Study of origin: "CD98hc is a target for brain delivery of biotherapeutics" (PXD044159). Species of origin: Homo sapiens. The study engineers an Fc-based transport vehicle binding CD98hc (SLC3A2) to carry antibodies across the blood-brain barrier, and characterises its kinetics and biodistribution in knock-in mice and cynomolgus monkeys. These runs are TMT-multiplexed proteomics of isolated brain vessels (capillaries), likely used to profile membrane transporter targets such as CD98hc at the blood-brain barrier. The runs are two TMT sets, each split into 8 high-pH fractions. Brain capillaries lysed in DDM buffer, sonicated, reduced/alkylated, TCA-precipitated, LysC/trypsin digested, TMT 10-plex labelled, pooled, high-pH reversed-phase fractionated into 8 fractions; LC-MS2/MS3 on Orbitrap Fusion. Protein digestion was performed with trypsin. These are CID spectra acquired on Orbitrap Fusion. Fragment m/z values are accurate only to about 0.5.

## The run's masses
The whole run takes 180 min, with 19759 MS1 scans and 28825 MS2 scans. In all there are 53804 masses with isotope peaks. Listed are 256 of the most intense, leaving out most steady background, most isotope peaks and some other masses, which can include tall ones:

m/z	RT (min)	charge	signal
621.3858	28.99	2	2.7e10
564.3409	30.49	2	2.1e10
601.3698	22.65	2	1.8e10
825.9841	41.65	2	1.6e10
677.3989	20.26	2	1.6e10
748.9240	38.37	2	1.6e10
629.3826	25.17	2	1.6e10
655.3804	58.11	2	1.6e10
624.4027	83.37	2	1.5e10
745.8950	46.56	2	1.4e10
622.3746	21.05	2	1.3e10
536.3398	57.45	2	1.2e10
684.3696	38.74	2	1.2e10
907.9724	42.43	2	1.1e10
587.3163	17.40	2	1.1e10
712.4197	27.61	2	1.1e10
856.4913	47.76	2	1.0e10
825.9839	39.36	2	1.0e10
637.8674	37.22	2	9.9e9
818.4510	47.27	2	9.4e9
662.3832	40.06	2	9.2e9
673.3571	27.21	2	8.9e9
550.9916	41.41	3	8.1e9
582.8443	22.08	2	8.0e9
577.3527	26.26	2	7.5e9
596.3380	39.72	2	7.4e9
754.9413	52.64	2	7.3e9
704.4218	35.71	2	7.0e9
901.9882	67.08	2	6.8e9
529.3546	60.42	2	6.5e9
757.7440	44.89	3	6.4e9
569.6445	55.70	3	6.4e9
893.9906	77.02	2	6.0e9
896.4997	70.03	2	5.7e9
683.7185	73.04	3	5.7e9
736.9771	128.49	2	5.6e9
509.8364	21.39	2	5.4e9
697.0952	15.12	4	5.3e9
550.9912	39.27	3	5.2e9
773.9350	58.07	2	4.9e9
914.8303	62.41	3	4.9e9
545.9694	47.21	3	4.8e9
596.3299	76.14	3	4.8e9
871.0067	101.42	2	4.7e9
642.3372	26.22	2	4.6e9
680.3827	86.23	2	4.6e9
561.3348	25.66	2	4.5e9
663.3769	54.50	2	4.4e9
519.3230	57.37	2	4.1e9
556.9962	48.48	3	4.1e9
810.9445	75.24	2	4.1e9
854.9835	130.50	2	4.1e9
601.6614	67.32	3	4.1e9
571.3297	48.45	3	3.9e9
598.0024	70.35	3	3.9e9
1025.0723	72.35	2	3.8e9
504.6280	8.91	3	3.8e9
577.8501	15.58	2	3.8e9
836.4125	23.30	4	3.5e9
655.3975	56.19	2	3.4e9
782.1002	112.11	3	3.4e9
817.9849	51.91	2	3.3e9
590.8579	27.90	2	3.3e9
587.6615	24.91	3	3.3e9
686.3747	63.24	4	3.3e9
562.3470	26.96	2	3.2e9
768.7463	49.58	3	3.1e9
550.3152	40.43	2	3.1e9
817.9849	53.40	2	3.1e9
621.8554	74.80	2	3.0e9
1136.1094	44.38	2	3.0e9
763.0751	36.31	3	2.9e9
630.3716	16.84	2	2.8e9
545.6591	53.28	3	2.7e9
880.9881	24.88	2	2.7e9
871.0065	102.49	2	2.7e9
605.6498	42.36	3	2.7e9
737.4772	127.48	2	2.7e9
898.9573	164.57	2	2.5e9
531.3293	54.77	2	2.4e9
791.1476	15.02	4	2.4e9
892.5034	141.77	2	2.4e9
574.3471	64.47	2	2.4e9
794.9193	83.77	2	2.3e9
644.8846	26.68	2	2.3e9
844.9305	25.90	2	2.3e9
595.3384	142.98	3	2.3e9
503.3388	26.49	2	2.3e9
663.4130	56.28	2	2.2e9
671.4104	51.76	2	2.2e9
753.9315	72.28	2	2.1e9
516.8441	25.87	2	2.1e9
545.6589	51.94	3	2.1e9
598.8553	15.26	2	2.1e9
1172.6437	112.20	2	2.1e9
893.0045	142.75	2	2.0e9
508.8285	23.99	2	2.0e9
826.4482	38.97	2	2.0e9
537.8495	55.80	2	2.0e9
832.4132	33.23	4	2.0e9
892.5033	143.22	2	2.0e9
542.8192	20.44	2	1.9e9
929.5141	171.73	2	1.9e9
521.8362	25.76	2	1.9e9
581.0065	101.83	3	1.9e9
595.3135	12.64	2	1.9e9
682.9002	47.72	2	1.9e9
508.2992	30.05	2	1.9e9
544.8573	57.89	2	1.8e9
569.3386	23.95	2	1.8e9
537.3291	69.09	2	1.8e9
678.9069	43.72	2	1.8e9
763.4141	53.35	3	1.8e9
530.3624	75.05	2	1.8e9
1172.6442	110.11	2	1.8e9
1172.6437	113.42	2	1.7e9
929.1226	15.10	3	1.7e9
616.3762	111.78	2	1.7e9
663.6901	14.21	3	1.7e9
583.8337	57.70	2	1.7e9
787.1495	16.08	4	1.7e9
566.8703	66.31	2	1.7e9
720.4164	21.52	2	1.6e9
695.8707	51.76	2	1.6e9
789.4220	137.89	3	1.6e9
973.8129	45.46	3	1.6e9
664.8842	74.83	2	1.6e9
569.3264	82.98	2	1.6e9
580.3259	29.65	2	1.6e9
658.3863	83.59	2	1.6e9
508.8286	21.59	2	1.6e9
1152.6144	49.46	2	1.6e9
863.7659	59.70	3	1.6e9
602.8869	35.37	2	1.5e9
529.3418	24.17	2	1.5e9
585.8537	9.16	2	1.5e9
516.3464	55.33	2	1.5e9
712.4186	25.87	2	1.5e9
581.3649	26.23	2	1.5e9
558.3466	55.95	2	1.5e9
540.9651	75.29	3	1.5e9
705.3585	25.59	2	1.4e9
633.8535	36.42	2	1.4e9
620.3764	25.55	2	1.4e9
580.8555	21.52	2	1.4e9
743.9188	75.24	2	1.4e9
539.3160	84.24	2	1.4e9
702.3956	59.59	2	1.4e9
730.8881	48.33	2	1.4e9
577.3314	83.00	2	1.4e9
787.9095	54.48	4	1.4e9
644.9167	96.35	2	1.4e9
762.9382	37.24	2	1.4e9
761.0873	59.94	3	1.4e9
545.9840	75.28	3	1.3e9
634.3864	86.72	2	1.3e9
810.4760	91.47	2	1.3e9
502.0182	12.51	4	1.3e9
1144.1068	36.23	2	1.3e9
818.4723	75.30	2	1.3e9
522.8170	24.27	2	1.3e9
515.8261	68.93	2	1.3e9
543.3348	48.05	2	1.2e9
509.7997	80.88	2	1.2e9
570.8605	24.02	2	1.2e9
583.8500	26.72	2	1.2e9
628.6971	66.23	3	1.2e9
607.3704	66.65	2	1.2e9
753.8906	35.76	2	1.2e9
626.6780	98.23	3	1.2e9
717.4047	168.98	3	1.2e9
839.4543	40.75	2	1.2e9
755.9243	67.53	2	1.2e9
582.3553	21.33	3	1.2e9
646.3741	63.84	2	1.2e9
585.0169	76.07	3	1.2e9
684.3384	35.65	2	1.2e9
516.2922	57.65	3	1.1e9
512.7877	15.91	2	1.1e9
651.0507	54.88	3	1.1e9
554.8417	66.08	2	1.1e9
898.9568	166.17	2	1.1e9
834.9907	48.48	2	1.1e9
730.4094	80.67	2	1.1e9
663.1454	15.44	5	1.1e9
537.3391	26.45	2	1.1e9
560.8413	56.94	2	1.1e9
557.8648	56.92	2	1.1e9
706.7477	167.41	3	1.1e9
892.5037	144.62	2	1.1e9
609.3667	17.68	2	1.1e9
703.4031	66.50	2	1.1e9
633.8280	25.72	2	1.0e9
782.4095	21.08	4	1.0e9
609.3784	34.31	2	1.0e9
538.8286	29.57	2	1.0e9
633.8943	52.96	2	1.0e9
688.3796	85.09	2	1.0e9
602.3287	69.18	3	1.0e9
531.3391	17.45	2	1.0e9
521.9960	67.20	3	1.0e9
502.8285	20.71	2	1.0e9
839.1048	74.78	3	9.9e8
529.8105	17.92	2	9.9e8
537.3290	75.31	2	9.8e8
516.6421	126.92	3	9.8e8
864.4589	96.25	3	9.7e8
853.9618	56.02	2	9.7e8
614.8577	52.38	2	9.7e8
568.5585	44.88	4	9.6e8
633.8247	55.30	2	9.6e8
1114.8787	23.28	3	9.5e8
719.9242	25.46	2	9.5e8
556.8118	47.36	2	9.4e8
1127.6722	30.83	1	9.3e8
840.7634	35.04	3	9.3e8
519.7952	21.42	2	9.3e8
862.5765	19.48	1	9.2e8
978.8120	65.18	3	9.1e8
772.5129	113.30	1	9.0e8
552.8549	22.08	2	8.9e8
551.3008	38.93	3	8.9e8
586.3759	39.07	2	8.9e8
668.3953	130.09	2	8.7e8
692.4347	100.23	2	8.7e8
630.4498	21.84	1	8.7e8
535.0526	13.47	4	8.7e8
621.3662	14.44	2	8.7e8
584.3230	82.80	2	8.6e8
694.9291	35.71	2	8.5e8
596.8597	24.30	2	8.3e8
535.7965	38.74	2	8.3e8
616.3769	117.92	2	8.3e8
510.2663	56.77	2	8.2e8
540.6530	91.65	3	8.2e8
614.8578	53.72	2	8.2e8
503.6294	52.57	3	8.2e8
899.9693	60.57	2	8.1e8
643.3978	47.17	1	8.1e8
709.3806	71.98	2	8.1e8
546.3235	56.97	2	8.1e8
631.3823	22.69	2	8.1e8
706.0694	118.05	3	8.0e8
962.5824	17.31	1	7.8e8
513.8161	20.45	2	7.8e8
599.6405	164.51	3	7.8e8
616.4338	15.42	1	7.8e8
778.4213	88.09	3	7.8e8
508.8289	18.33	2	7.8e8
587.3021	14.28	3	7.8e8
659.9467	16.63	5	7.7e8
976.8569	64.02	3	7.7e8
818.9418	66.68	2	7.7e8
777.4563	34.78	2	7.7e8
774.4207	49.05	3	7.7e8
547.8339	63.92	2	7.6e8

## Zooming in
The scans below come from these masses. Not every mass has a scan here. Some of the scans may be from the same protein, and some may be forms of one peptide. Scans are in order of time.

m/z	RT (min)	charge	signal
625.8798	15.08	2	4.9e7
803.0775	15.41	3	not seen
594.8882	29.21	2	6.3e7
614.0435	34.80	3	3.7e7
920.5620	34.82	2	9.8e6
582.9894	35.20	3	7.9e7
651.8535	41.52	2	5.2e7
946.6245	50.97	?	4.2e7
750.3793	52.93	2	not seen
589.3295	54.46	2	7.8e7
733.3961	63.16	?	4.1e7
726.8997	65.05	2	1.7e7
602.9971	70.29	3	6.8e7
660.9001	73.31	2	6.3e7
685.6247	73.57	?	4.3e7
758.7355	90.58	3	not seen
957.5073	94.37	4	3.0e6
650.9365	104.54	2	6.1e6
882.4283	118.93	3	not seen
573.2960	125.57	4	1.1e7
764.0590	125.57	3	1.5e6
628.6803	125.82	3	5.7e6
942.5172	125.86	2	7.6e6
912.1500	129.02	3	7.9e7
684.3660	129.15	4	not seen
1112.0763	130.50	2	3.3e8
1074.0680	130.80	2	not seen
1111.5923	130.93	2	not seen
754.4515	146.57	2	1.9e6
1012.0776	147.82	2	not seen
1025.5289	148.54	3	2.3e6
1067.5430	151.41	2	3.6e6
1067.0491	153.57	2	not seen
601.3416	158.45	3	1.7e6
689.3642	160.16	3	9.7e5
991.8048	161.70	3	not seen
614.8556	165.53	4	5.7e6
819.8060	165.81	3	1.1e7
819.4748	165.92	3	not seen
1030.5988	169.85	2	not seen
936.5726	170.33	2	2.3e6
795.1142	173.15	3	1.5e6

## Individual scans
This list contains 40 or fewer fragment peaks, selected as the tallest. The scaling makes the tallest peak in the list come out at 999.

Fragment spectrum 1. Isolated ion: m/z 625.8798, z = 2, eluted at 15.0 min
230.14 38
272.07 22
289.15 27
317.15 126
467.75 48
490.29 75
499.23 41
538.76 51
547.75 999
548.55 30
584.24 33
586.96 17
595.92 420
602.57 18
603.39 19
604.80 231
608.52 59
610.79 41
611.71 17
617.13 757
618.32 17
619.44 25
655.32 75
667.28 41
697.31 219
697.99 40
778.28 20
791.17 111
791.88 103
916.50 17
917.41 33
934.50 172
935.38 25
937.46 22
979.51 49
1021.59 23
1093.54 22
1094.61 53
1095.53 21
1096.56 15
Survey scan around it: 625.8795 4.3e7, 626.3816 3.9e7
Peaks accounted for: 272.07 -> y2 +PR; 499.23 -> y4 +AR; 667.28 -> y6 +AP; 934.50 -> y9 +PGL; 467.75 -> y9 2+; 317.15 -> b1 +(+229.16)-S; 584.24 -> b4 +PGL; 655.32 -> b5 +A; 979.51 -> b8 +PAR; 538.76 -> b9 2+ +P; 916.50 -> y9-H2O; 917.41 -> y9-NH3; 289.15 -> a1; 617.13 -> precursor-H2O 2+; 935.38 -> y9 13C
Best match: (+229.16)-SPGLAPARPR - almost certain, 99%
From: Epidermal growth factor-like protein 7 (EGFL7, Q9UHF1)

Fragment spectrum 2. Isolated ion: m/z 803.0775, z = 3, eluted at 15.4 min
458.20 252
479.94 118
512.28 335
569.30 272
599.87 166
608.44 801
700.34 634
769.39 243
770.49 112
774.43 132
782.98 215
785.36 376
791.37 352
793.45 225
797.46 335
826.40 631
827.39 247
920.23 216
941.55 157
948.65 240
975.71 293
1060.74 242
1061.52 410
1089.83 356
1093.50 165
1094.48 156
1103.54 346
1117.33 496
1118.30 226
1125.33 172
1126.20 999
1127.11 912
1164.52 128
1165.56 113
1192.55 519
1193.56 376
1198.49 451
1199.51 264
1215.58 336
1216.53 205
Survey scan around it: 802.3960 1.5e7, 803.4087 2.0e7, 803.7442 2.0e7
Peaks accounted for: 458.20 -> y4; 479.94 -> y9 2+; 1215.58 -> y12 +P(+15.99)GS; 608.44 -> y12 2+; 791.37 -> y16 2+; 920.23 -> y19 2+ +P(+15.99)SG; 948.65 -> y20 2+ +G; 512.28 -> b3 +(+229.16)-GPQ; 569.30 -> b4 +G; 769.39 -> b6 +P(+15.99)S; 826.40 -> b7 +G; 1093.50 -> b10 +PP(+15.99)G; 1192.55 -> b11 +V; 975.71 -> b19 2+; 1060.74 -> b21 2+ +P(+15.99)G; 1117.33 -> b22 2+ +L; 941.55 -> y9-NH3; 770.49 -> b6 13C; 1193.56 -> b11 13C; 1216.53 -> y12 13C
Best match: (+229.16)-GPQGP(+15.99)SGPP(+15.99)GVP(+15.99)GSP(+15.99)GSSRP(+15.99)GLR - less likely, 35%
From: Collagen alpha-3(IV) chain (COL4A3, Q01955), if the peptide is right

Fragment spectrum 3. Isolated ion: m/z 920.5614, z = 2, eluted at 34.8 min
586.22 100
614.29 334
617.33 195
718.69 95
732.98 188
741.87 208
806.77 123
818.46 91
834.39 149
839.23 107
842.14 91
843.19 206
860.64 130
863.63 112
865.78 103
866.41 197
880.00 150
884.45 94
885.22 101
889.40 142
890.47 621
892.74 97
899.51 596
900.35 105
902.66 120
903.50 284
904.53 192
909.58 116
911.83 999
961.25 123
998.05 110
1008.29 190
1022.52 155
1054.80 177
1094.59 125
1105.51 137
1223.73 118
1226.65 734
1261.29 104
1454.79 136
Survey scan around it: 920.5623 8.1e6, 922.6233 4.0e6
Peaks accounted for: 617.33 -> y3 +LQK(+229.16); 1226.65 -> y8; 1454.79 -> y10 +VE; 614.29 -> b3 +(+229.16)-RVE; 1094.59 -> b7; 1223.73 -> b8 +E; 732.98 -> b10 2+ +LQ; 586.22 -> a3; 911.83 -> precursor-H2O 2+
Best match: (+229.16)-RVEPLRNELQK(+229.16) - almost certain, 99%
From: Cytoplasmic dynein 1 heavy chain 1 (DYNC1H1, Q14204)

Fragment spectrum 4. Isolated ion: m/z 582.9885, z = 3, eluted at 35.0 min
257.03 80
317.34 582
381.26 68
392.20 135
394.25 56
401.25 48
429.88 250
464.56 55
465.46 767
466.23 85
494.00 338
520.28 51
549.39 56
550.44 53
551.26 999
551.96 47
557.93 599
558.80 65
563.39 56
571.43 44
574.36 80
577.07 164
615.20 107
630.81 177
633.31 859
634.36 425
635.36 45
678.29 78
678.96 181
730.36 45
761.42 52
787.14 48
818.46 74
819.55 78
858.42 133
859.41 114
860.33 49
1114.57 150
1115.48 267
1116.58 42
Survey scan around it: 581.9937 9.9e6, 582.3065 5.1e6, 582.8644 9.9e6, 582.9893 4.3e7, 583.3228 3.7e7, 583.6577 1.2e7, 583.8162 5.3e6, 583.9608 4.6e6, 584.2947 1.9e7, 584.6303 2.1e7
Peaks accounted for: 633.31 -> y3 +RTK(+229.16); 317.34 -> y3 2+; 858.42 -> y5 +PQ; 429.88 -> y5 2+; 1114.57 -> b8; 557.93 -> b8 2+; 615.20 -> y3-H2O; 520.28 -> y7-H2O 2+; 494.00 -> y6 2+ or b7 2+; 577.07 -> precursor-H2O 3+; 634.36 -> y3 13C
Best match: (+229.16)-M(+15.99)SPEAQPQRTK(+229.16) - about even, 45%; or (+229.16)-AEAESRLQPC(+57.02)K(+229.16) - less likely, 5%
From: Isoform 3 of Pyruvate kinase PKM (PKM, P14618-3), if the peptide is right

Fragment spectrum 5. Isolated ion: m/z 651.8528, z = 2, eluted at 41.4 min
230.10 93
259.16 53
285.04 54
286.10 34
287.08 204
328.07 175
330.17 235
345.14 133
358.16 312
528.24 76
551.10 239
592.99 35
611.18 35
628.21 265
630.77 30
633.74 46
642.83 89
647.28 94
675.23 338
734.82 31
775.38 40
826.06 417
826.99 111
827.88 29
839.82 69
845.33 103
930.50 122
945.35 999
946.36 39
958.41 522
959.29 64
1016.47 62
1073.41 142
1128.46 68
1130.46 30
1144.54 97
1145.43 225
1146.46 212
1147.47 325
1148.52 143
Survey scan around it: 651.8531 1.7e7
Peaks accounted for: 345.14 -> y3 +P(+15.99)GR; 628.21 -> y6 +P(+15.99)GL; 775.38 -> y7 +F; 945.35 -> y9 +P(+15.99)G; 1016.47 -> y10 +A; 287.08 -> b1 +(+229.16)-G; 358.16 -> b2 +A; 528.24 -> b4 +P(+15.99)G; 675.23 -> b5 +F; 845.33 -> b7 +P(+15.99)G; 958.41 -> b8 +L; 1128.46 -> b10 +P(+15.99)G; 328.07 -> y3-NH3; 611.18 -> y6-NH3; 259.16 -> a1; 330.17 -> a2; 647.28 -> a5; 930.50 -> a8; 642.83 -> precursor-H2O 2+; 946.36 -> y9 13C; 959.29 -> b8 13C
Best match: (+229.16)-GAP(+15.99)GFP(+15.99)GLP(+15.99)GR - more likely than not, 75%
From: Collagen alpha-3(IV) chain (COL4A3, Q01955), if the peptide is right

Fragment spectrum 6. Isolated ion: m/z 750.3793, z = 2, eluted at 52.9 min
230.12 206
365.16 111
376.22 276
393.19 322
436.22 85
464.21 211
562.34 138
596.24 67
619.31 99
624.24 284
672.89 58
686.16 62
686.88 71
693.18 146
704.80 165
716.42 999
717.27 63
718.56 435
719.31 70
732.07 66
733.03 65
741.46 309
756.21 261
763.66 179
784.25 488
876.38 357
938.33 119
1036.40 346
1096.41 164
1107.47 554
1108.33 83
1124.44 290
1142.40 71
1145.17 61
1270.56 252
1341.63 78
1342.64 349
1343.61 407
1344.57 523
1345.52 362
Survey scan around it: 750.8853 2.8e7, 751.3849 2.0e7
Peaks accounted for: 376.22 -> y1 +K(+229.16); 562.34 -> y2 +W; 619.31 -> y3 +G; 716.42 -> y4 +P; 876.38 -> y5 +C(+57.02); 1036.40 -> y6 +C(+57.02); 1107.47 -> y7 +A; 393.19 -> b1 +(+229.16)-Y; 464.21 -> b2 +A; 624.24 -> b3 +C(+57.02); 784.25 -> b4 +C(+57.02); 938.33 -> b6 +PG; 1124.44 -> b7 +W; 365.16 -> a1; 436.22 -> a2; 596.24 -> a3; 756.21 -> a4; 1096.41 -> a7; 741.46 -> precursor-H2O 2+; 717.27 -> y4 13C; 1108.33 -> y7 13C
Best match: (+229.16)-YAC(+57.02)C(+57.02)PGWK(+229.16) - almost certain, 99%
From: Epidermal growth factor-like protein 7 (EGFL7, Q9UHF1)

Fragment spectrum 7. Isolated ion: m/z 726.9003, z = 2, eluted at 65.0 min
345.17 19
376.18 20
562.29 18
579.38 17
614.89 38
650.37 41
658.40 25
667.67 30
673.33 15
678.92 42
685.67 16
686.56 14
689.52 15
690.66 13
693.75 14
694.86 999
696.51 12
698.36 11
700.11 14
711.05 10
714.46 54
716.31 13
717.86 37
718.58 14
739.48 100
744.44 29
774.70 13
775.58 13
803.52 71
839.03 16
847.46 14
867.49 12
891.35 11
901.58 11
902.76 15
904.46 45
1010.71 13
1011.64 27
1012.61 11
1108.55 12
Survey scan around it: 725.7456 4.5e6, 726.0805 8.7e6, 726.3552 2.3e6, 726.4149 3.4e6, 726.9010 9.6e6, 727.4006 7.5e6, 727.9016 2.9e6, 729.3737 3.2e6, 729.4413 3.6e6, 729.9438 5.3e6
Peaks accounted for: 744.44 -> b5; 717.86 -> precursor-H2O 2+
Best match: (+229.16)-DLSQAM(+15.99)WK(+229.16) - highly likely, 90%
From: Unconventional myosin-Ib (MYO1B, O43795)

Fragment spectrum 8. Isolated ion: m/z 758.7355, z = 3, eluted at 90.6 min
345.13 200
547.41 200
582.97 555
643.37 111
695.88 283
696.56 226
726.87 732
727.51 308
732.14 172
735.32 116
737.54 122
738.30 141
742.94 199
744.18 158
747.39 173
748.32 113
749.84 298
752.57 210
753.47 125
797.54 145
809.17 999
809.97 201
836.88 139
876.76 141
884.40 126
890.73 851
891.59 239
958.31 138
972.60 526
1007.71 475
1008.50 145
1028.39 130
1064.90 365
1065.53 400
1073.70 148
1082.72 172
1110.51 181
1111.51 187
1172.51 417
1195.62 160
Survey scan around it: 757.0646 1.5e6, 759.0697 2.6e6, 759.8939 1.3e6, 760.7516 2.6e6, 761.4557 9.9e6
Peaks accounted for: none made
Best match: none found

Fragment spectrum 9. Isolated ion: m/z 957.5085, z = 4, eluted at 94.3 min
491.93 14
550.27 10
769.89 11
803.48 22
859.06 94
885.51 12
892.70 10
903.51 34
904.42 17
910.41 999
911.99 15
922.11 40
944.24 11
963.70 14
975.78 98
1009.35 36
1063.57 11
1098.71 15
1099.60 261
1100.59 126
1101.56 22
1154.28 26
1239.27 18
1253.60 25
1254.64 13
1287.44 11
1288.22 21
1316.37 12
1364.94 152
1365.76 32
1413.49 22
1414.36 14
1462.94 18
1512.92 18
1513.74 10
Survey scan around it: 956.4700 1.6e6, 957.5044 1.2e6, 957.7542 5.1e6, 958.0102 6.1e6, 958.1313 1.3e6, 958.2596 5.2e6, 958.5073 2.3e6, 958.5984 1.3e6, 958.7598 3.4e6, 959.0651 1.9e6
Peaks accounted for: none made
Best match: no peptide assigned

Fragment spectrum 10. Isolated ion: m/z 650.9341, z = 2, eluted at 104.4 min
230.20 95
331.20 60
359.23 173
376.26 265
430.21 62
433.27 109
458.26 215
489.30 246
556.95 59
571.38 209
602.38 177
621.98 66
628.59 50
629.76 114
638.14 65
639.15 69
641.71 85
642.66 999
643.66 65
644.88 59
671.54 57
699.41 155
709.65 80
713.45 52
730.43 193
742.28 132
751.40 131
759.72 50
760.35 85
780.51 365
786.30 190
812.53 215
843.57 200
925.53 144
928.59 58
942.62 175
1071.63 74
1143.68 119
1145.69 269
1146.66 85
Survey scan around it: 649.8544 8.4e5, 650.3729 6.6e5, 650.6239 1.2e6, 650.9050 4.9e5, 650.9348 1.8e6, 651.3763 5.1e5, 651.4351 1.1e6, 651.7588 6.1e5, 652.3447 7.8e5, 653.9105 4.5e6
Peaks accounted for: 376.26 -> y1 +K(+229.16); 489.30 -> y2 +L; 602.38 -> y3 +I; 730.43 -> y4 +Q; 843.57 -> y5 +I; 942.62 -> y6 +V; 359.23 -> b1 +(+229.16)-E; 458.26 -> b2 +V; 571.38 -> b3 +I; 699.41 -> b4 +Q; 812.53 -> b5 +I; 925.53 -> b6 +L; 713.45 -> y4-NH3; 331.20 -> a1; 430.21 -> a2; 671.54 -> a4; 641.71 -> precursor-H2O 2+
Best match: (+229.16)-EVIQILK(+229.16) - about even, 50%; or (+229.16)-EVIQLIK(+229.16) - about even, 50%
From: Sodium/calcium exchanger 2 (SLC8A2, Q9UPR5) (or a close relative)

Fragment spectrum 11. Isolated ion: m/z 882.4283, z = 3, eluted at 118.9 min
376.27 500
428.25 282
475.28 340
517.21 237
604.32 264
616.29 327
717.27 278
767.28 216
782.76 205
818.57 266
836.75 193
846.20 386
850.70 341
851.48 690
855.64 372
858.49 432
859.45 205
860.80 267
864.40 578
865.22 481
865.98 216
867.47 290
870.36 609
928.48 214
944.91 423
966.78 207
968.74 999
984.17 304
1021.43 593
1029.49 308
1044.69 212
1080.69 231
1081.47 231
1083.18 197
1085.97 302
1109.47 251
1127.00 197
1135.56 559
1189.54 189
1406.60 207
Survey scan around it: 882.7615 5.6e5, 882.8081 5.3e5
Peaks accounted for: 376.27 -> y1 +K(+229.16); 475.28 -> y2 +V; 604.32 -> y3 +E; 1080.69 -> y16 2+; 1109.47 -> y17 2+ +G; 428.25 -> b2 +(+229.16)-VV; 928.48 -> b6; 1029.49 -> b7 +T; 1189.54 -> b8 +C(+57.02); 1406.60 -> b10 +GC(+57.02); 782.76 -> b12 2+ +GT; 1021.43 -> b16 2+; 1085.97 -> b17 2+ +E; 1135.56 -> b18 2+ +V
Best match: (+229.16)-VVGPC(+57.02)WTC(+57.02)GC(+57.02)GTDTNFEVK(+229.16) - almost certain, 99%
From: Phospholipid scramblase 3 (PLSCR3, Q9NRY6)

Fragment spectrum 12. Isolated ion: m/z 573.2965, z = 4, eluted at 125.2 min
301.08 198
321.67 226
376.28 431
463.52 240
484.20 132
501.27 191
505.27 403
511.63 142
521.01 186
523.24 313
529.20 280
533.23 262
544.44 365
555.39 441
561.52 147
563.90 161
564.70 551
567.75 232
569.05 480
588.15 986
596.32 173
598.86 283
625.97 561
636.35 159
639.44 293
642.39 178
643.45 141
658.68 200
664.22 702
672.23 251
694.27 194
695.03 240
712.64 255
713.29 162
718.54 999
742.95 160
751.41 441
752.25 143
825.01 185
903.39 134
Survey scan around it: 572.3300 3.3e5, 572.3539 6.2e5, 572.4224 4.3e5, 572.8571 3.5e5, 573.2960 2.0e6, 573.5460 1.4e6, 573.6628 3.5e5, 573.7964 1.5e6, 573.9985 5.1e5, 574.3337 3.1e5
Peaks accounted for: 376.28 -> y1 +K(+229.16); 505.27 -> y2 +E; 642.39 -> y3 +H; 321.67 -> y3 2+; 625.97 -> y8 2+; 694.27 -> y9 2+ +H; 588.15 -> y12 3+ +FIN; 664.22 -> y14 3+ +LD; 718.54 -> y15 3+ +Y; 301.08 -> b2 +HY; 529.20 -> b4 +LD; 903.39 -> b7 +FIN; 521.01 -> b8 2+ +H; 695.03 -> b11 2+ +YAN; 825.01 -> b13 2+ +LF; 463.52 -> y9 3+ or b11 3+; 751.41 -> y10 2+ or b12 2+; 569.05 -> precursor-H2O 4+
Best match: HYLDFINHYANLFHEK(+229.16) - almost certain, 99%
From: Cytoplasmic dynein 1 heavy chain 1 (DYNC1H1, Q14204)

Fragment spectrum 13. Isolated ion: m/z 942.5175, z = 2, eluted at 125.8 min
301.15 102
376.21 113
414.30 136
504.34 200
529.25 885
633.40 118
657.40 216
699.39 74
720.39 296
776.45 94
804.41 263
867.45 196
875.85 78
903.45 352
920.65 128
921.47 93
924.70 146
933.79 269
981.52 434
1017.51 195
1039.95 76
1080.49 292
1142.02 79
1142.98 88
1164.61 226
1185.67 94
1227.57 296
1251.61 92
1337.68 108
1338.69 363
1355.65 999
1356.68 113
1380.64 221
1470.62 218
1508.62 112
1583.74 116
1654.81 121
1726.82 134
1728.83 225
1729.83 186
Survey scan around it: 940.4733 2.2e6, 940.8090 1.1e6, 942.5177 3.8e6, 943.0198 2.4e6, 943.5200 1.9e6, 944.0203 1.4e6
Peaks accounted for: 376.21 -> y1 +K(+229.16); 504.34 -> y2 +Q; 633.40 -> y3 +E; 720.39 -> y4 +S; 867.45 -> y5 +F; 981.52 -> y6 +N; 1080.49 -> y7 +V; 1227.57 -> y8 +F; 1355.65 -> y9 +Q; 1470.62 -> y10 +D; 1583.74 -> y11 +L; 301.15 -> b1 +(+229.16)-A; 414.30 -> b2 +L; 529.25 -> b3 +D; 657.40 -> b4 +Q; 804.41 -> b5 +F; 903.45 -> b6 +V; 1017.51 -> b7 +N; 1164.61 -> b8 +F; 1251.61 -> b9 +S; 1380.64 -> b10 +E; 1508.62 -> b11 +Q; 1337.68 -> y9-H2O; 1338.69 -> y9-NH3; 776.45 -> a5; 933.79 -> precursor-H2O 2+; 1356.68 -> y9 13C
Best match: (+229.16)-ALDQFVNFSEQK(+229.16) - almost certain, 99%
From: Structural maintenance of chromosomes protein 3 (SMC3, Q9UQE7)

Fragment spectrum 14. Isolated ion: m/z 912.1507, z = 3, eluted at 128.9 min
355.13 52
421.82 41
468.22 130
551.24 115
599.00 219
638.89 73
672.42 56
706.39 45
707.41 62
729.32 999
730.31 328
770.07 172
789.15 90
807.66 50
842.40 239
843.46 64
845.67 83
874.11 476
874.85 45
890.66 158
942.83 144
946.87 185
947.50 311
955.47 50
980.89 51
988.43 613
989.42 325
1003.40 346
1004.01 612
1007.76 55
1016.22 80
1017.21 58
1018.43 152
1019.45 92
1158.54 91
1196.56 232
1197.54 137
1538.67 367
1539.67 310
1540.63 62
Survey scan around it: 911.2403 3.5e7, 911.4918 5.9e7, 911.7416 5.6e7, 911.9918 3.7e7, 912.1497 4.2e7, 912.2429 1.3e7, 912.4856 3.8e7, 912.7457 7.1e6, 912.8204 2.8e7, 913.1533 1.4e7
Peaks accounted for: 729.32 -> y7; 842.40 -> y8 +I; 421.82 -> y8 2+; 955.47 -> y9 +I; 1196.56 -> y12 +P(+15.99)GA; 599.00 -> y12 2+; 789.15 -> y16 2+; 874.11 -> y18 2+ +P(+15.99)G; 947.50 -> y19 2+ +F; 988.43 -> b8; 551.24 -> b9 2+ +P(+15.99); 1158.54 -> b10 +G; 1538.67 -> b14; 770.07 -> b14 2+; 890.66 -> b17 2+ +P(+15.99)GA; 946.87 -> b18 2+ +I; 1004.01 -> b19 2+ +I; 468.22 -> b3-NH3; 730.31 -> y7 13C; 843.46 -> y8 13C; 989.42 -> b8 13C; 1197.54 -> y12 13C; 1539.67 -> b14 13C
Best match: (+229.16)-GPTGIEGFP(+15.99)GPP(+15.99)GLP(+15.99)GAIIPGQTGNR - less likely, 35%
From: Collagen alpha-3(IV) chain (COL4A3, Q01955), if the peptide is right

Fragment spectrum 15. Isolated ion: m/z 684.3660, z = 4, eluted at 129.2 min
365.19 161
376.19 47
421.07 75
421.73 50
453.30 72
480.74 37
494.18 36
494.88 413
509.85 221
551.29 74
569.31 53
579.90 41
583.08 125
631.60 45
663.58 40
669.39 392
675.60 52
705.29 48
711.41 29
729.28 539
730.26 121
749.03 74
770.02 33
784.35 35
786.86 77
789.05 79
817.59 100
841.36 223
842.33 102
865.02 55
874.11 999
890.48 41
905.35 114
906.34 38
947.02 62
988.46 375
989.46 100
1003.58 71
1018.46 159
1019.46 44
Peaks accounted for: 729.28 -> y7; 365.19 -> y7 2+; 789.05 -> y16 2+; 874.11 -> y18 2+ +P(+15.99)G; 784.35 -> b6; 841.36 -> b7 +G; 988.46 -> b8 +F; 494.88 -> b8 2+; 770.02 -> b14 2+; 890.48 -> b17 2+ +P(+15.99)GA; 947.02 -> b18 2+ +I; 1003.58 -> b19 2+ +I; 817.59 -> y17 2+ or b15-H2O 2+; 730.26 -> y7 13C; 989.46 -> b8 13C
Best match: (+229.16)-GPTGIEGFP(+15.99)GPP(+15.99)GLP(+15.99)GAIIPGQTGNR - less likely, 35%
From: Collagen alpha-3(IV) chain (COL4A3, Q01955), if the peptide is right

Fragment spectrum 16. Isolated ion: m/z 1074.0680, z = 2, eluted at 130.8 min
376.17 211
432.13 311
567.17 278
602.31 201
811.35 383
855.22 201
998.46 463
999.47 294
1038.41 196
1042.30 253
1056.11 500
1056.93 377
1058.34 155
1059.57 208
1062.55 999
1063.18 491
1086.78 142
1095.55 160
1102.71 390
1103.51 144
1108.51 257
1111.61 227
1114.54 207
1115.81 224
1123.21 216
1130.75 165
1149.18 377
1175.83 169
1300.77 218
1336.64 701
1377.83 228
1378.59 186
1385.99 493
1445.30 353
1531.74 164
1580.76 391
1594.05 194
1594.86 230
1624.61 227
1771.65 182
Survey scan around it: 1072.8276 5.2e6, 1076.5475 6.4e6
Peaks accounted for: 376.17 -> y1 +K(+229.16); 1336.64 -> y10; 1580.76 -> y12 +PF; 567.17 -> b3 +(+229.16)-YSS; 811.35 -> b5 +PF; 1624.61 -> b13; 1771.65 -> b14 +F; 1062.55 -> y8-NH3
Best match: (+229.16)-YSSPFPC(+57.02)TGGEVIFK(+229.16) - highly likely, 90%
From: Netrin-4 (NTN4, Q9HB63)

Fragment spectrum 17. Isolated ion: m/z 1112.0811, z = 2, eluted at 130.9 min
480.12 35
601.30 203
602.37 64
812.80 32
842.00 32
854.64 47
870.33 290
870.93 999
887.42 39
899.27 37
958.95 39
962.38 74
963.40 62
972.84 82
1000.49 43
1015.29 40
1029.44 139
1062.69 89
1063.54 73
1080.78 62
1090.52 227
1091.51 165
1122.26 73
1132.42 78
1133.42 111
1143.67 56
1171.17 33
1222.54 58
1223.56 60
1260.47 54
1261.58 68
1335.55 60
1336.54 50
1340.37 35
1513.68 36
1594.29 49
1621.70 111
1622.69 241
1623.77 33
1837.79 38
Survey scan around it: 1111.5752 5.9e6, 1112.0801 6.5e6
Peaks accounted for: none made
Best match: not identified

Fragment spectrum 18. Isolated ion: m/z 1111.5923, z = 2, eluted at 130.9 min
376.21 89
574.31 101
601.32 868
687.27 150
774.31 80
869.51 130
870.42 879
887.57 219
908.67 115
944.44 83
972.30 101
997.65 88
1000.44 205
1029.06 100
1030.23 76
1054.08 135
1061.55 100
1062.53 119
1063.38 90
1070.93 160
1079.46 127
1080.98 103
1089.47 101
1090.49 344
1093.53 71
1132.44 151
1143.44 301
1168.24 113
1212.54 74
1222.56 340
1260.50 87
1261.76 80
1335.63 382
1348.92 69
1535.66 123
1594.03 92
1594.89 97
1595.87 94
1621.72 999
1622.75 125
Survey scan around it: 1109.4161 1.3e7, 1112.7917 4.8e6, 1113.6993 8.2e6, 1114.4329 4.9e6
Peaks accounted for: 376.21 -> y1 +K(+229.16); 601.32 -> y3 +PQ; 1000.44 -> y7; 1335.63 -> y10 +GYD; 1535.66 -> y12 +SL; 574.31 -> b3 +(+229.16)-AC(+57.02)L; 687.27 -> b4 +I; 774.31 -> b5 +S; 944.44 -> b7 +LG; 1222.56 -> b9 +YD; 1621.72 -> b13; 870.42 -> y6-NH3; 1260.50 -> y9-H2O; 869.51 -> b6-H2O; 1089.47 -> b8-H2O; 887.57 -> b6 or y6; 1622.75 -> b13 13C
Best match: (+229.16)-AC(+57.02)LISLGYDIGNDPQK(+229.16) - highly likely, 90%
From: a variant or close relative of Alpha-actinin-1 (ACTN1, P12814)

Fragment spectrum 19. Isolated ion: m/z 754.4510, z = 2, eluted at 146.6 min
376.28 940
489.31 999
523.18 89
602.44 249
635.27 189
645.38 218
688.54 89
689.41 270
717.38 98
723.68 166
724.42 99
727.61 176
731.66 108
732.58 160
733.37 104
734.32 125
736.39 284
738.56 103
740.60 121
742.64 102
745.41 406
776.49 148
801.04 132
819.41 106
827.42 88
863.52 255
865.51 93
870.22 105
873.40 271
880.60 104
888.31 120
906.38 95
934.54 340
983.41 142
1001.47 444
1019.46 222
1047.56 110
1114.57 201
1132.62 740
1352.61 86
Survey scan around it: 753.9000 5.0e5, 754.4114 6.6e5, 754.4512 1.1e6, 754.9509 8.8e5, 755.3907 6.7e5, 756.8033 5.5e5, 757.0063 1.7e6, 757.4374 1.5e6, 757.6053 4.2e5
Peaks accounted for: 376.28 -> y1 +K(+229.16); 489.31 -> y2 +L; 602.44 -> y3 +L; 689.41 -> y4 +S; 776.49 -> y5 +S; 863.52 -> y6 +S; 934.54 -> y7 +A; 1047.56 -> y8 +L; 645.38 -> b6; 819.41 -> b8 +SS; 906.38 -> b9 +S; 1019.46 -> b10 +L; 1132.62 -> b11 +L; 1001.47 -> b10-H2O; 1114.57 -> b11-H2O; 745.41 -> precursor-H2O 2+
Best match: EFLALASSSLLK(+229.16) - almost certain, 99%
From: Nck-associated protein 1 (NCKAP1, Q9Y2A7)

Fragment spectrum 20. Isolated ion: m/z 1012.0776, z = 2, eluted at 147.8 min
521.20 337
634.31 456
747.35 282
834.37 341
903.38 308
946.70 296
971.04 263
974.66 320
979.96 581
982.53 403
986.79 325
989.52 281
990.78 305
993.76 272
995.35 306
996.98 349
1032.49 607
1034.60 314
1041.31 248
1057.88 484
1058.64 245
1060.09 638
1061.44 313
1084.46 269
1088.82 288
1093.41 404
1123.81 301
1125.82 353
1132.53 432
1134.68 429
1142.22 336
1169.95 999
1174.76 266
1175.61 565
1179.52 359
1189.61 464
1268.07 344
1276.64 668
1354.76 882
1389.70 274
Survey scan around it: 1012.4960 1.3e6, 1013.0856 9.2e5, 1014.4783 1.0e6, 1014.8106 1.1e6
Peaks accounted for: 1061.44 -> y7; 1132.53 -> y8 +A; 1189.61 -> y9 +G; 1276.64 -> y10 +S; 1389.70 -> y11 +L; 521.20 -> b2 +(+229.16)-YQ; 634.31 -> b3 +L; 747.35 -> b4 +L; 834.37 -> b5 +S
Best match: (+229.16)-YQLLSGASEELLNK(+229.16) - almost certain, 99%
From: Unconventional myosin-Ib (MYO1B, O43795)

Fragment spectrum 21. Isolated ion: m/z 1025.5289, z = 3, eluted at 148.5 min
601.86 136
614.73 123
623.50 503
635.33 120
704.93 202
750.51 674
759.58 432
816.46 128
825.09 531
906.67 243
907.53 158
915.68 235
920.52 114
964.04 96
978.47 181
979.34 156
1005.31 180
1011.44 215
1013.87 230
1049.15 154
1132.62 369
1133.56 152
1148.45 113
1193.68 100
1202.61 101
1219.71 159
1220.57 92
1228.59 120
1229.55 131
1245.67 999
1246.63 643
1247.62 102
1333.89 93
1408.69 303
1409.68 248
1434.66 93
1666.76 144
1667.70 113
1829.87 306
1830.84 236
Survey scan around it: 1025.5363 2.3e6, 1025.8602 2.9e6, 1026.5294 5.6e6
Peaks accounted for: none made
Best match: no reliable match

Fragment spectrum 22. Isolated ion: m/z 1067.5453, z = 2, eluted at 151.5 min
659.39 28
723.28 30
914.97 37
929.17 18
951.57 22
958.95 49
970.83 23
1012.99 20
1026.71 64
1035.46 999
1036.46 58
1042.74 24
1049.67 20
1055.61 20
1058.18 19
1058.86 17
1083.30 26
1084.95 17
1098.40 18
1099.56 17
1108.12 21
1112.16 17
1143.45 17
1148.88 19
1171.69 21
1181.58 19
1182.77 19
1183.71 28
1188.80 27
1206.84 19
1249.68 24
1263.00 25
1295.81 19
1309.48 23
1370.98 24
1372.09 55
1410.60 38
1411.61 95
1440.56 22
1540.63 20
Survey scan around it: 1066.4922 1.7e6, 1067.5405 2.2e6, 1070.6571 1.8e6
Peaks accounted for: none made
Best match: no peptide assigned

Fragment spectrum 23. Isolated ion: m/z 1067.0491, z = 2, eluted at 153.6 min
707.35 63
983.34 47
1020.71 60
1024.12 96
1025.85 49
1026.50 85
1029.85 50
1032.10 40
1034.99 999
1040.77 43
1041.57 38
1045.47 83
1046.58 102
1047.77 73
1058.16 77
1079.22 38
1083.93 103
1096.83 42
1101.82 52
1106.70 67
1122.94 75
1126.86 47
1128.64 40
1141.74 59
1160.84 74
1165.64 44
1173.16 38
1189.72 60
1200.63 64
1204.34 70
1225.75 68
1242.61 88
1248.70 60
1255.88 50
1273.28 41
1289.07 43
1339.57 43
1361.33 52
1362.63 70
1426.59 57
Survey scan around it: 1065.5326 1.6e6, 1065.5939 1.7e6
Peaks accounted for: 707.35 -> y4; 1426.59 -> b10; 1058.16 -> precursor-H2O 2+
Best match: (+229.16)-SLSLC(+57.02)NM(+15.99)FLDEMAK(+229.16) - about even, 60%; or (+229.16)-SRRDGEVGGGGVGSQATASR - less likely, 10%
From: Nck-associated protein 1 (NCKAP1, Q9Y2A7), if the peptide is right

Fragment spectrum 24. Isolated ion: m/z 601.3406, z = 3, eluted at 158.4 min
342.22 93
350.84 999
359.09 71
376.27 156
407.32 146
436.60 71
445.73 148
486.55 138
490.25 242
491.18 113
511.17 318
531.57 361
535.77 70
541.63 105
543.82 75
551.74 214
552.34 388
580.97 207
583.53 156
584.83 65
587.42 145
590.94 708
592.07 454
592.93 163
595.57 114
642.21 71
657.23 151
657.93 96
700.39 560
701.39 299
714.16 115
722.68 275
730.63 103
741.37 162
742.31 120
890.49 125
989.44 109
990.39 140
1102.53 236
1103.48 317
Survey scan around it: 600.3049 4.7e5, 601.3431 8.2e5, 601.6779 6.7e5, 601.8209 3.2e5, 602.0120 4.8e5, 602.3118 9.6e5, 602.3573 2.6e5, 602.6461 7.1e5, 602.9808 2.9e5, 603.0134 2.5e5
Peaks accounted for: 376.27 -> y1 +K(+229.16); 490.25 -> y2 +N; 700.39 -> y4 +PL; 350.84 -> y4 2+; 407.32 -> y5 2+ +L; 531.57 -> y7 2+ +TF; 580.97 -> y8 2+ +V; 722.68 -> y11 2+ +PGE; 359.09 -> b3 +MNL; 642.21 -> b6 +PGE; 741.37 -> b7 +V; 989.44 -> b9 +TF; 1102.53 -> b10 +L; 551.74 -> b10 2+; 657.23 -> b12 2+ +PL; 714.16 -> b13 2+ or y11-NH3 2+; 595.57 -> precursor-H2O 3+; 701.39 -> y4 13C
Best match: MNLPGEVTFLPLNK(+229.16) - almost certain, 99%
From: Structural maintenance of chromosomes protein 3 (SMC3, Q9UQE7)

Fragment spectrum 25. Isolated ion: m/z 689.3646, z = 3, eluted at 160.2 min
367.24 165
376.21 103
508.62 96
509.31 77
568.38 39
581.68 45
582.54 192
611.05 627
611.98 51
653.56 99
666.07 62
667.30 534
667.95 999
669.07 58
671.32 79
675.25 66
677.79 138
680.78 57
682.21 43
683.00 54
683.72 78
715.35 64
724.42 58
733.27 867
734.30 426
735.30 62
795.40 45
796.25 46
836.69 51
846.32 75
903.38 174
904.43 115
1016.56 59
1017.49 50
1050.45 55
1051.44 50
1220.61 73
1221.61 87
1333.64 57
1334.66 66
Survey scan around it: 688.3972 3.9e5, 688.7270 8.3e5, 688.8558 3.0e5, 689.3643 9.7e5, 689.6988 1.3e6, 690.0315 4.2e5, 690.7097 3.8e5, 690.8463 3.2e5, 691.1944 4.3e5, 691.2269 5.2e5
Peaks accounted for: none made
Best match: no reliable match

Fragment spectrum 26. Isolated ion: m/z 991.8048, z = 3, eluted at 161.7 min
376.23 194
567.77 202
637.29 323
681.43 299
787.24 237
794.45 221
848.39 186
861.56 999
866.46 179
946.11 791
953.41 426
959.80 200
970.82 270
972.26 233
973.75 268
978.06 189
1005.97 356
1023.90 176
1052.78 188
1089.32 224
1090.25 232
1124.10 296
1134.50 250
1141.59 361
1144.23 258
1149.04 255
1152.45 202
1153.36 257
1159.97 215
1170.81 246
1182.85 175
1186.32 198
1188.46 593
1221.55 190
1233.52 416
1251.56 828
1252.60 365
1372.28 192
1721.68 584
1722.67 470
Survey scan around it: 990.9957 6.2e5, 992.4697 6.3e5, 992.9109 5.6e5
Peaks accounted for: 637.29 -> y5; 1089.32 -> y9; 1721.68 -> y14; 861.56 -> y14 2+; 787.24 -> b5; 1152.45 -> b8 +YTT; 1251.56 -> b9 +V; 1141.59 -> y19-H2O 2+; 1134.50 -> b8-H2O; 1233.52 -> b9-H2O; 794.45 -> b12-H2O 2+; 1159.97 -> b18-NH3 2+ or b18-H2O 2+; 1252.60 -> b9 13C; 1722.67 -> y14 13C
Best match: (+229.16)-NPMTNYTTVPQEFMDHSISPFMR isolated at M+1 - about even, 60%
From: Sulfotransferase 1A1 (SULT1A1, P50225), if the peptide is right

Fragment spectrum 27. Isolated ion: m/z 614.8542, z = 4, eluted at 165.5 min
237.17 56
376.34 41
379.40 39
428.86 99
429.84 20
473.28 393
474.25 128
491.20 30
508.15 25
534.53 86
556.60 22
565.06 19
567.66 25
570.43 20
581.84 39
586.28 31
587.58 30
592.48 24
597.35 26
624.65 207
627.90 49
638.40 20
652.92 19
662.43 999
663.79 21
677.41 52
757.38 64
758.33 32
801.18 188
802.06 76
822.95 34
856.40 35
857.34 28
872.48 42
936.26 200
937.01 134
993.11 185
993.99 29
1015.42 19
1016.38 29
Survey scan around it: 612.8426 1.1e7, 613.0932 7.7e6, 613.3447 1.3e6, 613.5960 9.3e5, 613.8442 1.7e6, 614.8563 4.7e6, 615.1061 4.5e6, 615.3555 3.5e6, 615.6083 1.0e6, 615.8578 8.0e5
Peaks accounted for: 376.34 -> y1 +K(+229.16); 473.28 -> y2 +P; 237.17 -> y2 2+; 586.28 -> y3 +L; 801.18 -> y12 2+; 534.53 -> y12 3+; 757.38 -> b5; 856.40 -> b6 +V; 428.86 -> b6 2+; 936.26 -> b15 2+; 474.25 -> y2 13C; 758.33 -> b5 13C
Best match: (+229.16)-VPEMAVPDVHLPEVQLPK(+229.16) - highly likely, 90%
From: Periaxin (PRX, Q9BXM0)

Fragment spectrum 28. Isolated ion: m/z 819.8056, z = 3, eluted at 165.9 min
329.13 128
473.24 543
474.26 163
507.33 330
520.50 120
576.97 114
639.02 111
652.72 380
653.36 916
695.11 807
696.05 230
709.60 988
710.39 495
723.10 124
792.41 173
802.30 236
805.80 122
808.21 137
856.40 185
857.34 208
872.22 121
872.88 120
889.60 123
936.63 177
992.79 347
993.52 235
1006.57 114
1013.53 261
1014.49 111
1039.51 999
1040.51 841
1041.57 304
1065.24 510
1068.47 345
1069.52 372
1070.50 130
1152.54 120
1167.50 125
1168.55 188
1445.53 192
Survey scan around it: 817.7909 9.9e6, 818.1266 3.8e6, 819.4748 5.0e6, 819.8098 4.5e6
Peaks accounted for: 473.24 -> y2 +PK(+229.16); 1039.51 -> y7; 520.50 -> y7 2+; 1152.54 -> y8 +L; 576.97 -> y8 2+; 695.11 -> y10 2+ +VH; 329.13 -> b1 +(+229.16)-V; 856.40 -> b6; 1068.47 -> b8 +PD; 1167.50 -> b9 +V; 652.72 -> b10 2+ +H; 709.60 -> b11 2+ +L; 872.22 -> b14 2+ +PEV; 992.79 -> b16 2+ +QL; 792.41 -> y12-NH3 2+ or y12-H2O 2+; 474.26 -> y2 13C; 1040.51 -> y7 13C
Best match: (+229.16)-VPEMAVPDVHLPEVQLPK(+229.16) isolated at M+1 - more likely than not, 80%
From: Periaxin (PRX, Q9BXM0), if the peptide is right

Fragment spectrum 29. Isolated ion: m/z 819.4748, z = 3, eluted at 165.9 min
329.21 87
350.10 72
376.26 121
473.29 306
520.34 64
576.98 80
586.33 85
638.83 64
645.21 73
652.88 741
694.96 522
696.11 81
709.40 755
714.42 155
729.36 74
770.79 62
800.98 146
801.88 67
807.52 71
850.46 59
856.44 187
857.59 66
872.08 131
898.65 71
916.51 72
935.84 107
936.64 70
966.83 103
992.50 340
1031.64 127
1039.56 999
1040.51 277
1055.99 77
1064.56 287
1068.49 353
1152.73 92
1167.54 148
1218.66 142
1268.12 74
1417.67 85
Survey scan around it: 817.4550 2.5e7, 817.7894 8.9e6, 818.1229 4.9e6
The same neutral mass as scan 27, in a different charge state and at about the same time. Recurring here: scan 27's b6, b15 2+, y1, y2, y3 and y12 2+.
Peaks accounted for: 376.26 -> y1 +K(+229.16); 473.29 -> y2 +P; 586.33 -> y3 +L; 714.42 -> y4 +Q; 1039.56 -> y7 +PEV; 520.34 -> y7 2+; 1152.73 -> y8 +L; 576.98 -> y8 2+; 645.21 -> y9 2+ +H; 694.96 -> y10 2+ +V; 800.98 -> y12 2+ +PD; 850.46 -> y13 2+ +V; 1064.56 -> y17 2+; 329.21 -> b1 +(+229.16)-V; 856.44 -> b6; 1068.49 -> b8 +PD; 1167.54 -> b9 +V; 652.88 -> b10 2+ +H; 1417.67 -> b11 +L; 709.40 -> b11 2+; 872.08 -> b14 2+ +PEV; 935.84 -> b15 2+ +Q; 992.50 -> b16 2+ +L; 729.36 -> a5; 857.59 -> b6 13C; 1040.51 -> y7 13C
Best match: (+229.16)-VPEMAVPDVHLPEVQLPK(+229.16) - almost certain, 99%
From: Periaxin (PRX, Q9BXM0)

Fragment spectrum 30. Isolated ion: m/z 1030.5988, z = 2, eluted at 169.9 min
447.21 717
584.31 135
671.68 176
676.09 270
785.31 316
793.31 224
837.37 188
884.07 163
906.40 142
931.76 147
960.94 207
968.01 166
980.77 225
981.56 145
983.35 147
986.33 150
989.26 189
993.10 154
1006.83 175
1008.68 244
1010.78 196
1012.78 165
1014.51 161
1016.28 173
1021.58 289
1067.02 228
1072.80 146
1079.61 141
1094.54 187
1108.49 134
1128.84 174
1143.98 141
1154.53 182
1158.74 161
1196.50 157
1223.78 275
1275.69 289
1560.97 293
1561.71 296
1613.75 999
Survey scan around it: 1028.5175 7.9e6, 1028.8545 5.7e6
Peaks accounted for: 447.21 -> y2 +AK(+229.16); 837.37 -> y6; 1079.61 -> y8 +LE; 1275.69 -> y10 +PV; 584.31 -> b3 +(+229.16)-LLQ; 785.31 -> b5 +SN; 1094.54 -> b8 +PVL; 1223.78 -> b9 +E; 1613.75 -> b13; 1021.58 -> precursor-H2O 2+
Best match: (+229.16)-LLQSNPVLEAFGN(+0.98)AK(+229.16) - almost certain, 98%
From: Unconventional myosin-Ib (MYO1B, O43795) (or a close relative)

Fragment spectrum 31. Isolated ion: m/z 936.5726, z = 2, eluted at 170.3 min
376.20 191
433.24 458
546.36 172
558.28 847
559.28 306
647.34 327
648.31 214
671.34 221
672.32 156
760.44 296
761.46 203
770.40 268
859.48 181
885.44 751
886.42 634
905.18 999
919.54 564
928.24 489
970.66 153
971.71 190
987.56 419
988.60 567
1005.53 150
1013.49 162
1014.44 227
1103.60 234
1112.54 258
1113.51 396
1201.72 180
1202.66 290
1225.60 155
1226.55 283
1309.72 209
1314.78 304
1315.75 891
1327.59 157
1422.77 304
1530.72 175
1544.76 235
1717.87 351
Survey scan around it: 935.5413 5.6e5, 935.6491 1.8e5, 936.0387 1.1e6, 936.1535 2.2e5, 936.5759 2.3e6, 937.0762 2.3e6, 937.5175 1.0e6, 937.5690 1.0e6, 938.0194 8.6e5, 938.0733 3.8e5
Peaks accounted for: 376.20 -> y1 +K(+229.16); 433.24 -> y2 +G; 546.36 -> y3 +I; 647.34 -> y4 +T; 760.44 -> y5 +I; 859.48 -> y6 +V; 987.56 -> y7 +Q; 1201.72 -> y9 +VD; 1314.78 -> y10 +I; 558.28 -> b3 +(+229.16)-VND; 671.34 -> b4 +I; 770.40 -> b5 +V; 885.44 -> b6 +D; 1013.49 -> b7 +Q; 1112.54 -> b8 +V; 1225.60 -> b9 +I; 970.66 -> y7-NH3; 1309.72 -> b10-NH3; 1422.77 -> b11-NH3; 559.28 -> b3 13C
Best match: (+229.16)-VNDIVDQVITIGK(+229.16) - highly likely, 90%
From: Glutamate receptor 2 (GRIA2, P42262)

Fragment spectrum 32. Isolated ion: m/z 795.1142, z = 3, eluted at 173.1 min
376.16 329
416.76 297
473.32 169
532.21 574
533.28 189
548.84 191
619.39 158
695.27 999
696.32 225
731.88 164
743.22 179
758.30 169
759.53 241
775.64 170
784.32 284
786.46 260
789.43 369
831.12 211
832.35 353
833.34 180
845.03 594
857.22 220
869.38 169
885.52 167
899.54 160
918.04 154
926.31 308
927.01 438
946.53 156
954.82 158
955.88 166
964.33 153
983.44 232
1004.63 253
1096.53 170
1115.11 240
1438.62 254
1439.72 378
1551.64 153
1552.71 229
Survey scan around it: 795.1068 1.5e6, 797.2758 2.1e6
Peaks accounted for: 376.16 -> y1 +K(+229.16); 532.21 -> y3 +GV; 695.27 -> y4 +Y; 832.35 -> y5 +H; 416.76 -> y5 2+; 473.32 -> y6 2+ +I; 758.30 -> y11 2+; 619.39 -> b3 +(+229.16)-EFI; 869.38 -> b5 +SY; 983.44 -> b6 +N; 1096.53 -> b7 +I; 548.84 -> b7 2+; 1438.62 -> b10 +NID; 1551.64 -> b11 +I; 845.03 -> b12 2+ +H; 926.31 -> b13 2+ +Y; 954.82 -> b14 2+ +G; 533.28 -> y3 13C; 696.32 -> y4 13C; 833.34 -> y5 13C
Best match: (+229.16)-EFISYNINIDIHYGVK(+229.16) - highly likely, 90%
From: Cytoplasmic dynein 1 heavy chain 1 (DYNC1H1, Q14204)

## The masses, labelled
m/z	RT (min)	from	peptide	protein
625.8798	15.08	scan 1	(+229.16)-SPGLAPARPR	EGFL7
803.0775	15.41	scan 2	(+229.16)-GPQGP(+15.99)SGPP(+15.99)GVP(+15.99)GSP(+15.99)GSSRP(+15.99)GLR (only a guess)	COL4A3, if the peptide is right
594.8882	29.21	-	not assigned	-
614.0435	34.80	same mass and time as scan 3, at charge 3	(+229.16)-RVEPLRNELQK(+229.16)	DYNC1H1
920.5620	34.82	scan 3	(+229.16)-RVEPLRNELQK(+229.16)	DYNC1H1
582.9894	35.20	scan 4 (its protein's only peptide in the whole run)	(+229.16)-M(+15.99)SPEAQPQRTK(+229.16) (only a guess)	PKM, if the peptide is right (rests on one peptide)
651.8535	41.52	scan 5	(+229.16)-GAP(+15.99)GFP(+15.99)GLP(+15.99)GR (uncertain)	COL4A3, if the peptide is right
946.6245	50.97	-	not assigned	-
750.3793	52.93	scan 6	(+229.16)-YAC(+57.02)C(+57.02)PGWK(+229.16)	EGFL7
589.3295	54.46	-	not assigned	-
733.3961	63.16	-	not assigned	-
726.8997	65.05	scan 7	(+229.16)-DLSQAM(+15.99)WK(+229.16)	MYO1B
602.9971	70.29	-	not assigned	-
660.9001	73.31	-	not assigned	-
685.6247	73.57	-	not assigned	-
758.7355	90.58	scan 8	not assigned	-
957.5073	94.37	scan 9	not assigned	-
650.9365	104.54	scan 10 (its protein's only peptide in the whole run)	(+229.16)-EVIQILK(+229.16) (I or L uncertain)	SLC8A2 (or a close relative) (rests on one peptide)
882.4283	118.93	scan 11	(+229.16)-VVGPC(+57.02)WTC(+57.02)GC(+57.02)GTDTNFEVK(+229.16)	PLSCR3
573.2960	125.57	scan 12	HYLDFINHYANLFHEK(+229.16)	DYNC1H1
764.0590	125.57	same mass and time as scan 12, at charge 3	HYLDFINHYANLFHEK(+229.16)	DYNC1H1
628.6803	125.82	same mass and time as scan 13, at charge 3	(+229.16)-ALDQFVNFSEQK(+229.16)	SMC3
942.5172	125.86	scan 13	(+229.16)-ALDQFVNFSEQK(+229.16)	SMC3
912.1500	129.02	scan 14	(+229.16)-GPTGIEGFP(+15.99)GPP(+15.99)GLP(+15.99)GAIIPGQTGNR (only a guess)	COL4A3, if the peptide is right
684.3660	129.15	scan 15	(+229.16)-GPTGIEGFP(+15.99)GPP(+15.99)GLP(+15.99)GAIIPGQTGNR (only a guess)	COL4A3, if the peptide is right
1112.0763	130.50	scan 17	not assigned	-
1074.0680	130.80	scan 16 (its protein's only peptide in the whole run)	(+229.16)-YSSPFPC(+57.02)TGGEVIFK(+229.16)	NTN4 (rests on one peptide)
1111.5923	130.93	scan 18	(+229.16)-AC(+57.02)LISLGYDIGNDPQK(+229.16)	a variant or close relative of ACTN1
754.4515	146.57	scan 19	EFLALASSSLLK(+229.16)	NCKAP1
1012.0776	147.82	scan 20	(+229.16)-YQLLSGASEELLNK(+229.16)	MYO1B
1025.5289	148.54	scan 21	not assigned	-
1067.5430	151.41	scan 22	not assigned	-
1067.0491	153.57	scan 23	(+229.16)-SLSLC(+57.02)NM(+15.99)FLDEMAK(+229.16) (uncertain)	NCKAP1, if the peptide is right
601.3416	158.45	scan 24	MNLPGEVTFLPLNK(+229.16)	SMC3
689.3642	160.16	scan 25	not assigned	-
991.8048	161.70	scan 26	(+229.16)-NPMTNYTTVPQEFMDHSISPFMR isolated at M+1 (uncertain)	SULT1A1, if the peptide is right
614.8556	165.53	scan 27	(+229.16)-VPEMAVPDVHLPEVQLPK(+229.16)	PRX
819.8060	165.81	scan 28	(+229.16)-VPEMAVPDVHLPEVQLPK(+229.16) isolated at M+1 (uncertain)	PRX, if the peptide is right
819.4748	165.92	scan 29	(+229.16)-VPEMAVPDVHLPEVQLPK(+229.16)	PRX
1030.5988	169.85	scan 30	(+229.16)-LLQSNPVLEAFGN(+0.98)AK(+229.16)	MYO1B (or a close relative)
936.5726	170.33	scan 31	(+229.16)-VNDIVDQVITIGK(+229.16)	GRIA2
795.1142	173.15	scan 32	(+229.16)-EFISYNINIDIHYGVK(+229.16)	DYNC1H1

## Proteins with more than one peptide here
- Scans 1 and 6: 2 peptides of Epidermal growth factor-like protein 7 (EGFL7, Q9UHF1). These scans cover residues 76-93 of its 273 residues.
- Scans 3, 12 and 32: 3 peptides of Cytoplasmic dynein 1 heavy chain 1 (DYNC1H1, Q14204). These scans cover residues 97-112, 3175-3190 and 3408-3418 of its 4646 residues.
- Scans 7, 20 and 30: 3 peptides of Unconventional myosin-Ib (MYO1B, O43795). These scans cover residues 142-156, 209-222 and 537-544 of its 1136 residues. 1 of the peptides could also come from a close relative.
- Scans 13 and 24: 2 peptides of Structural maintenance of chromosomes protein 3 (SMC3, Q9UQE7). These scans cover residues 579-592 and 986-997 of its 1217 residues.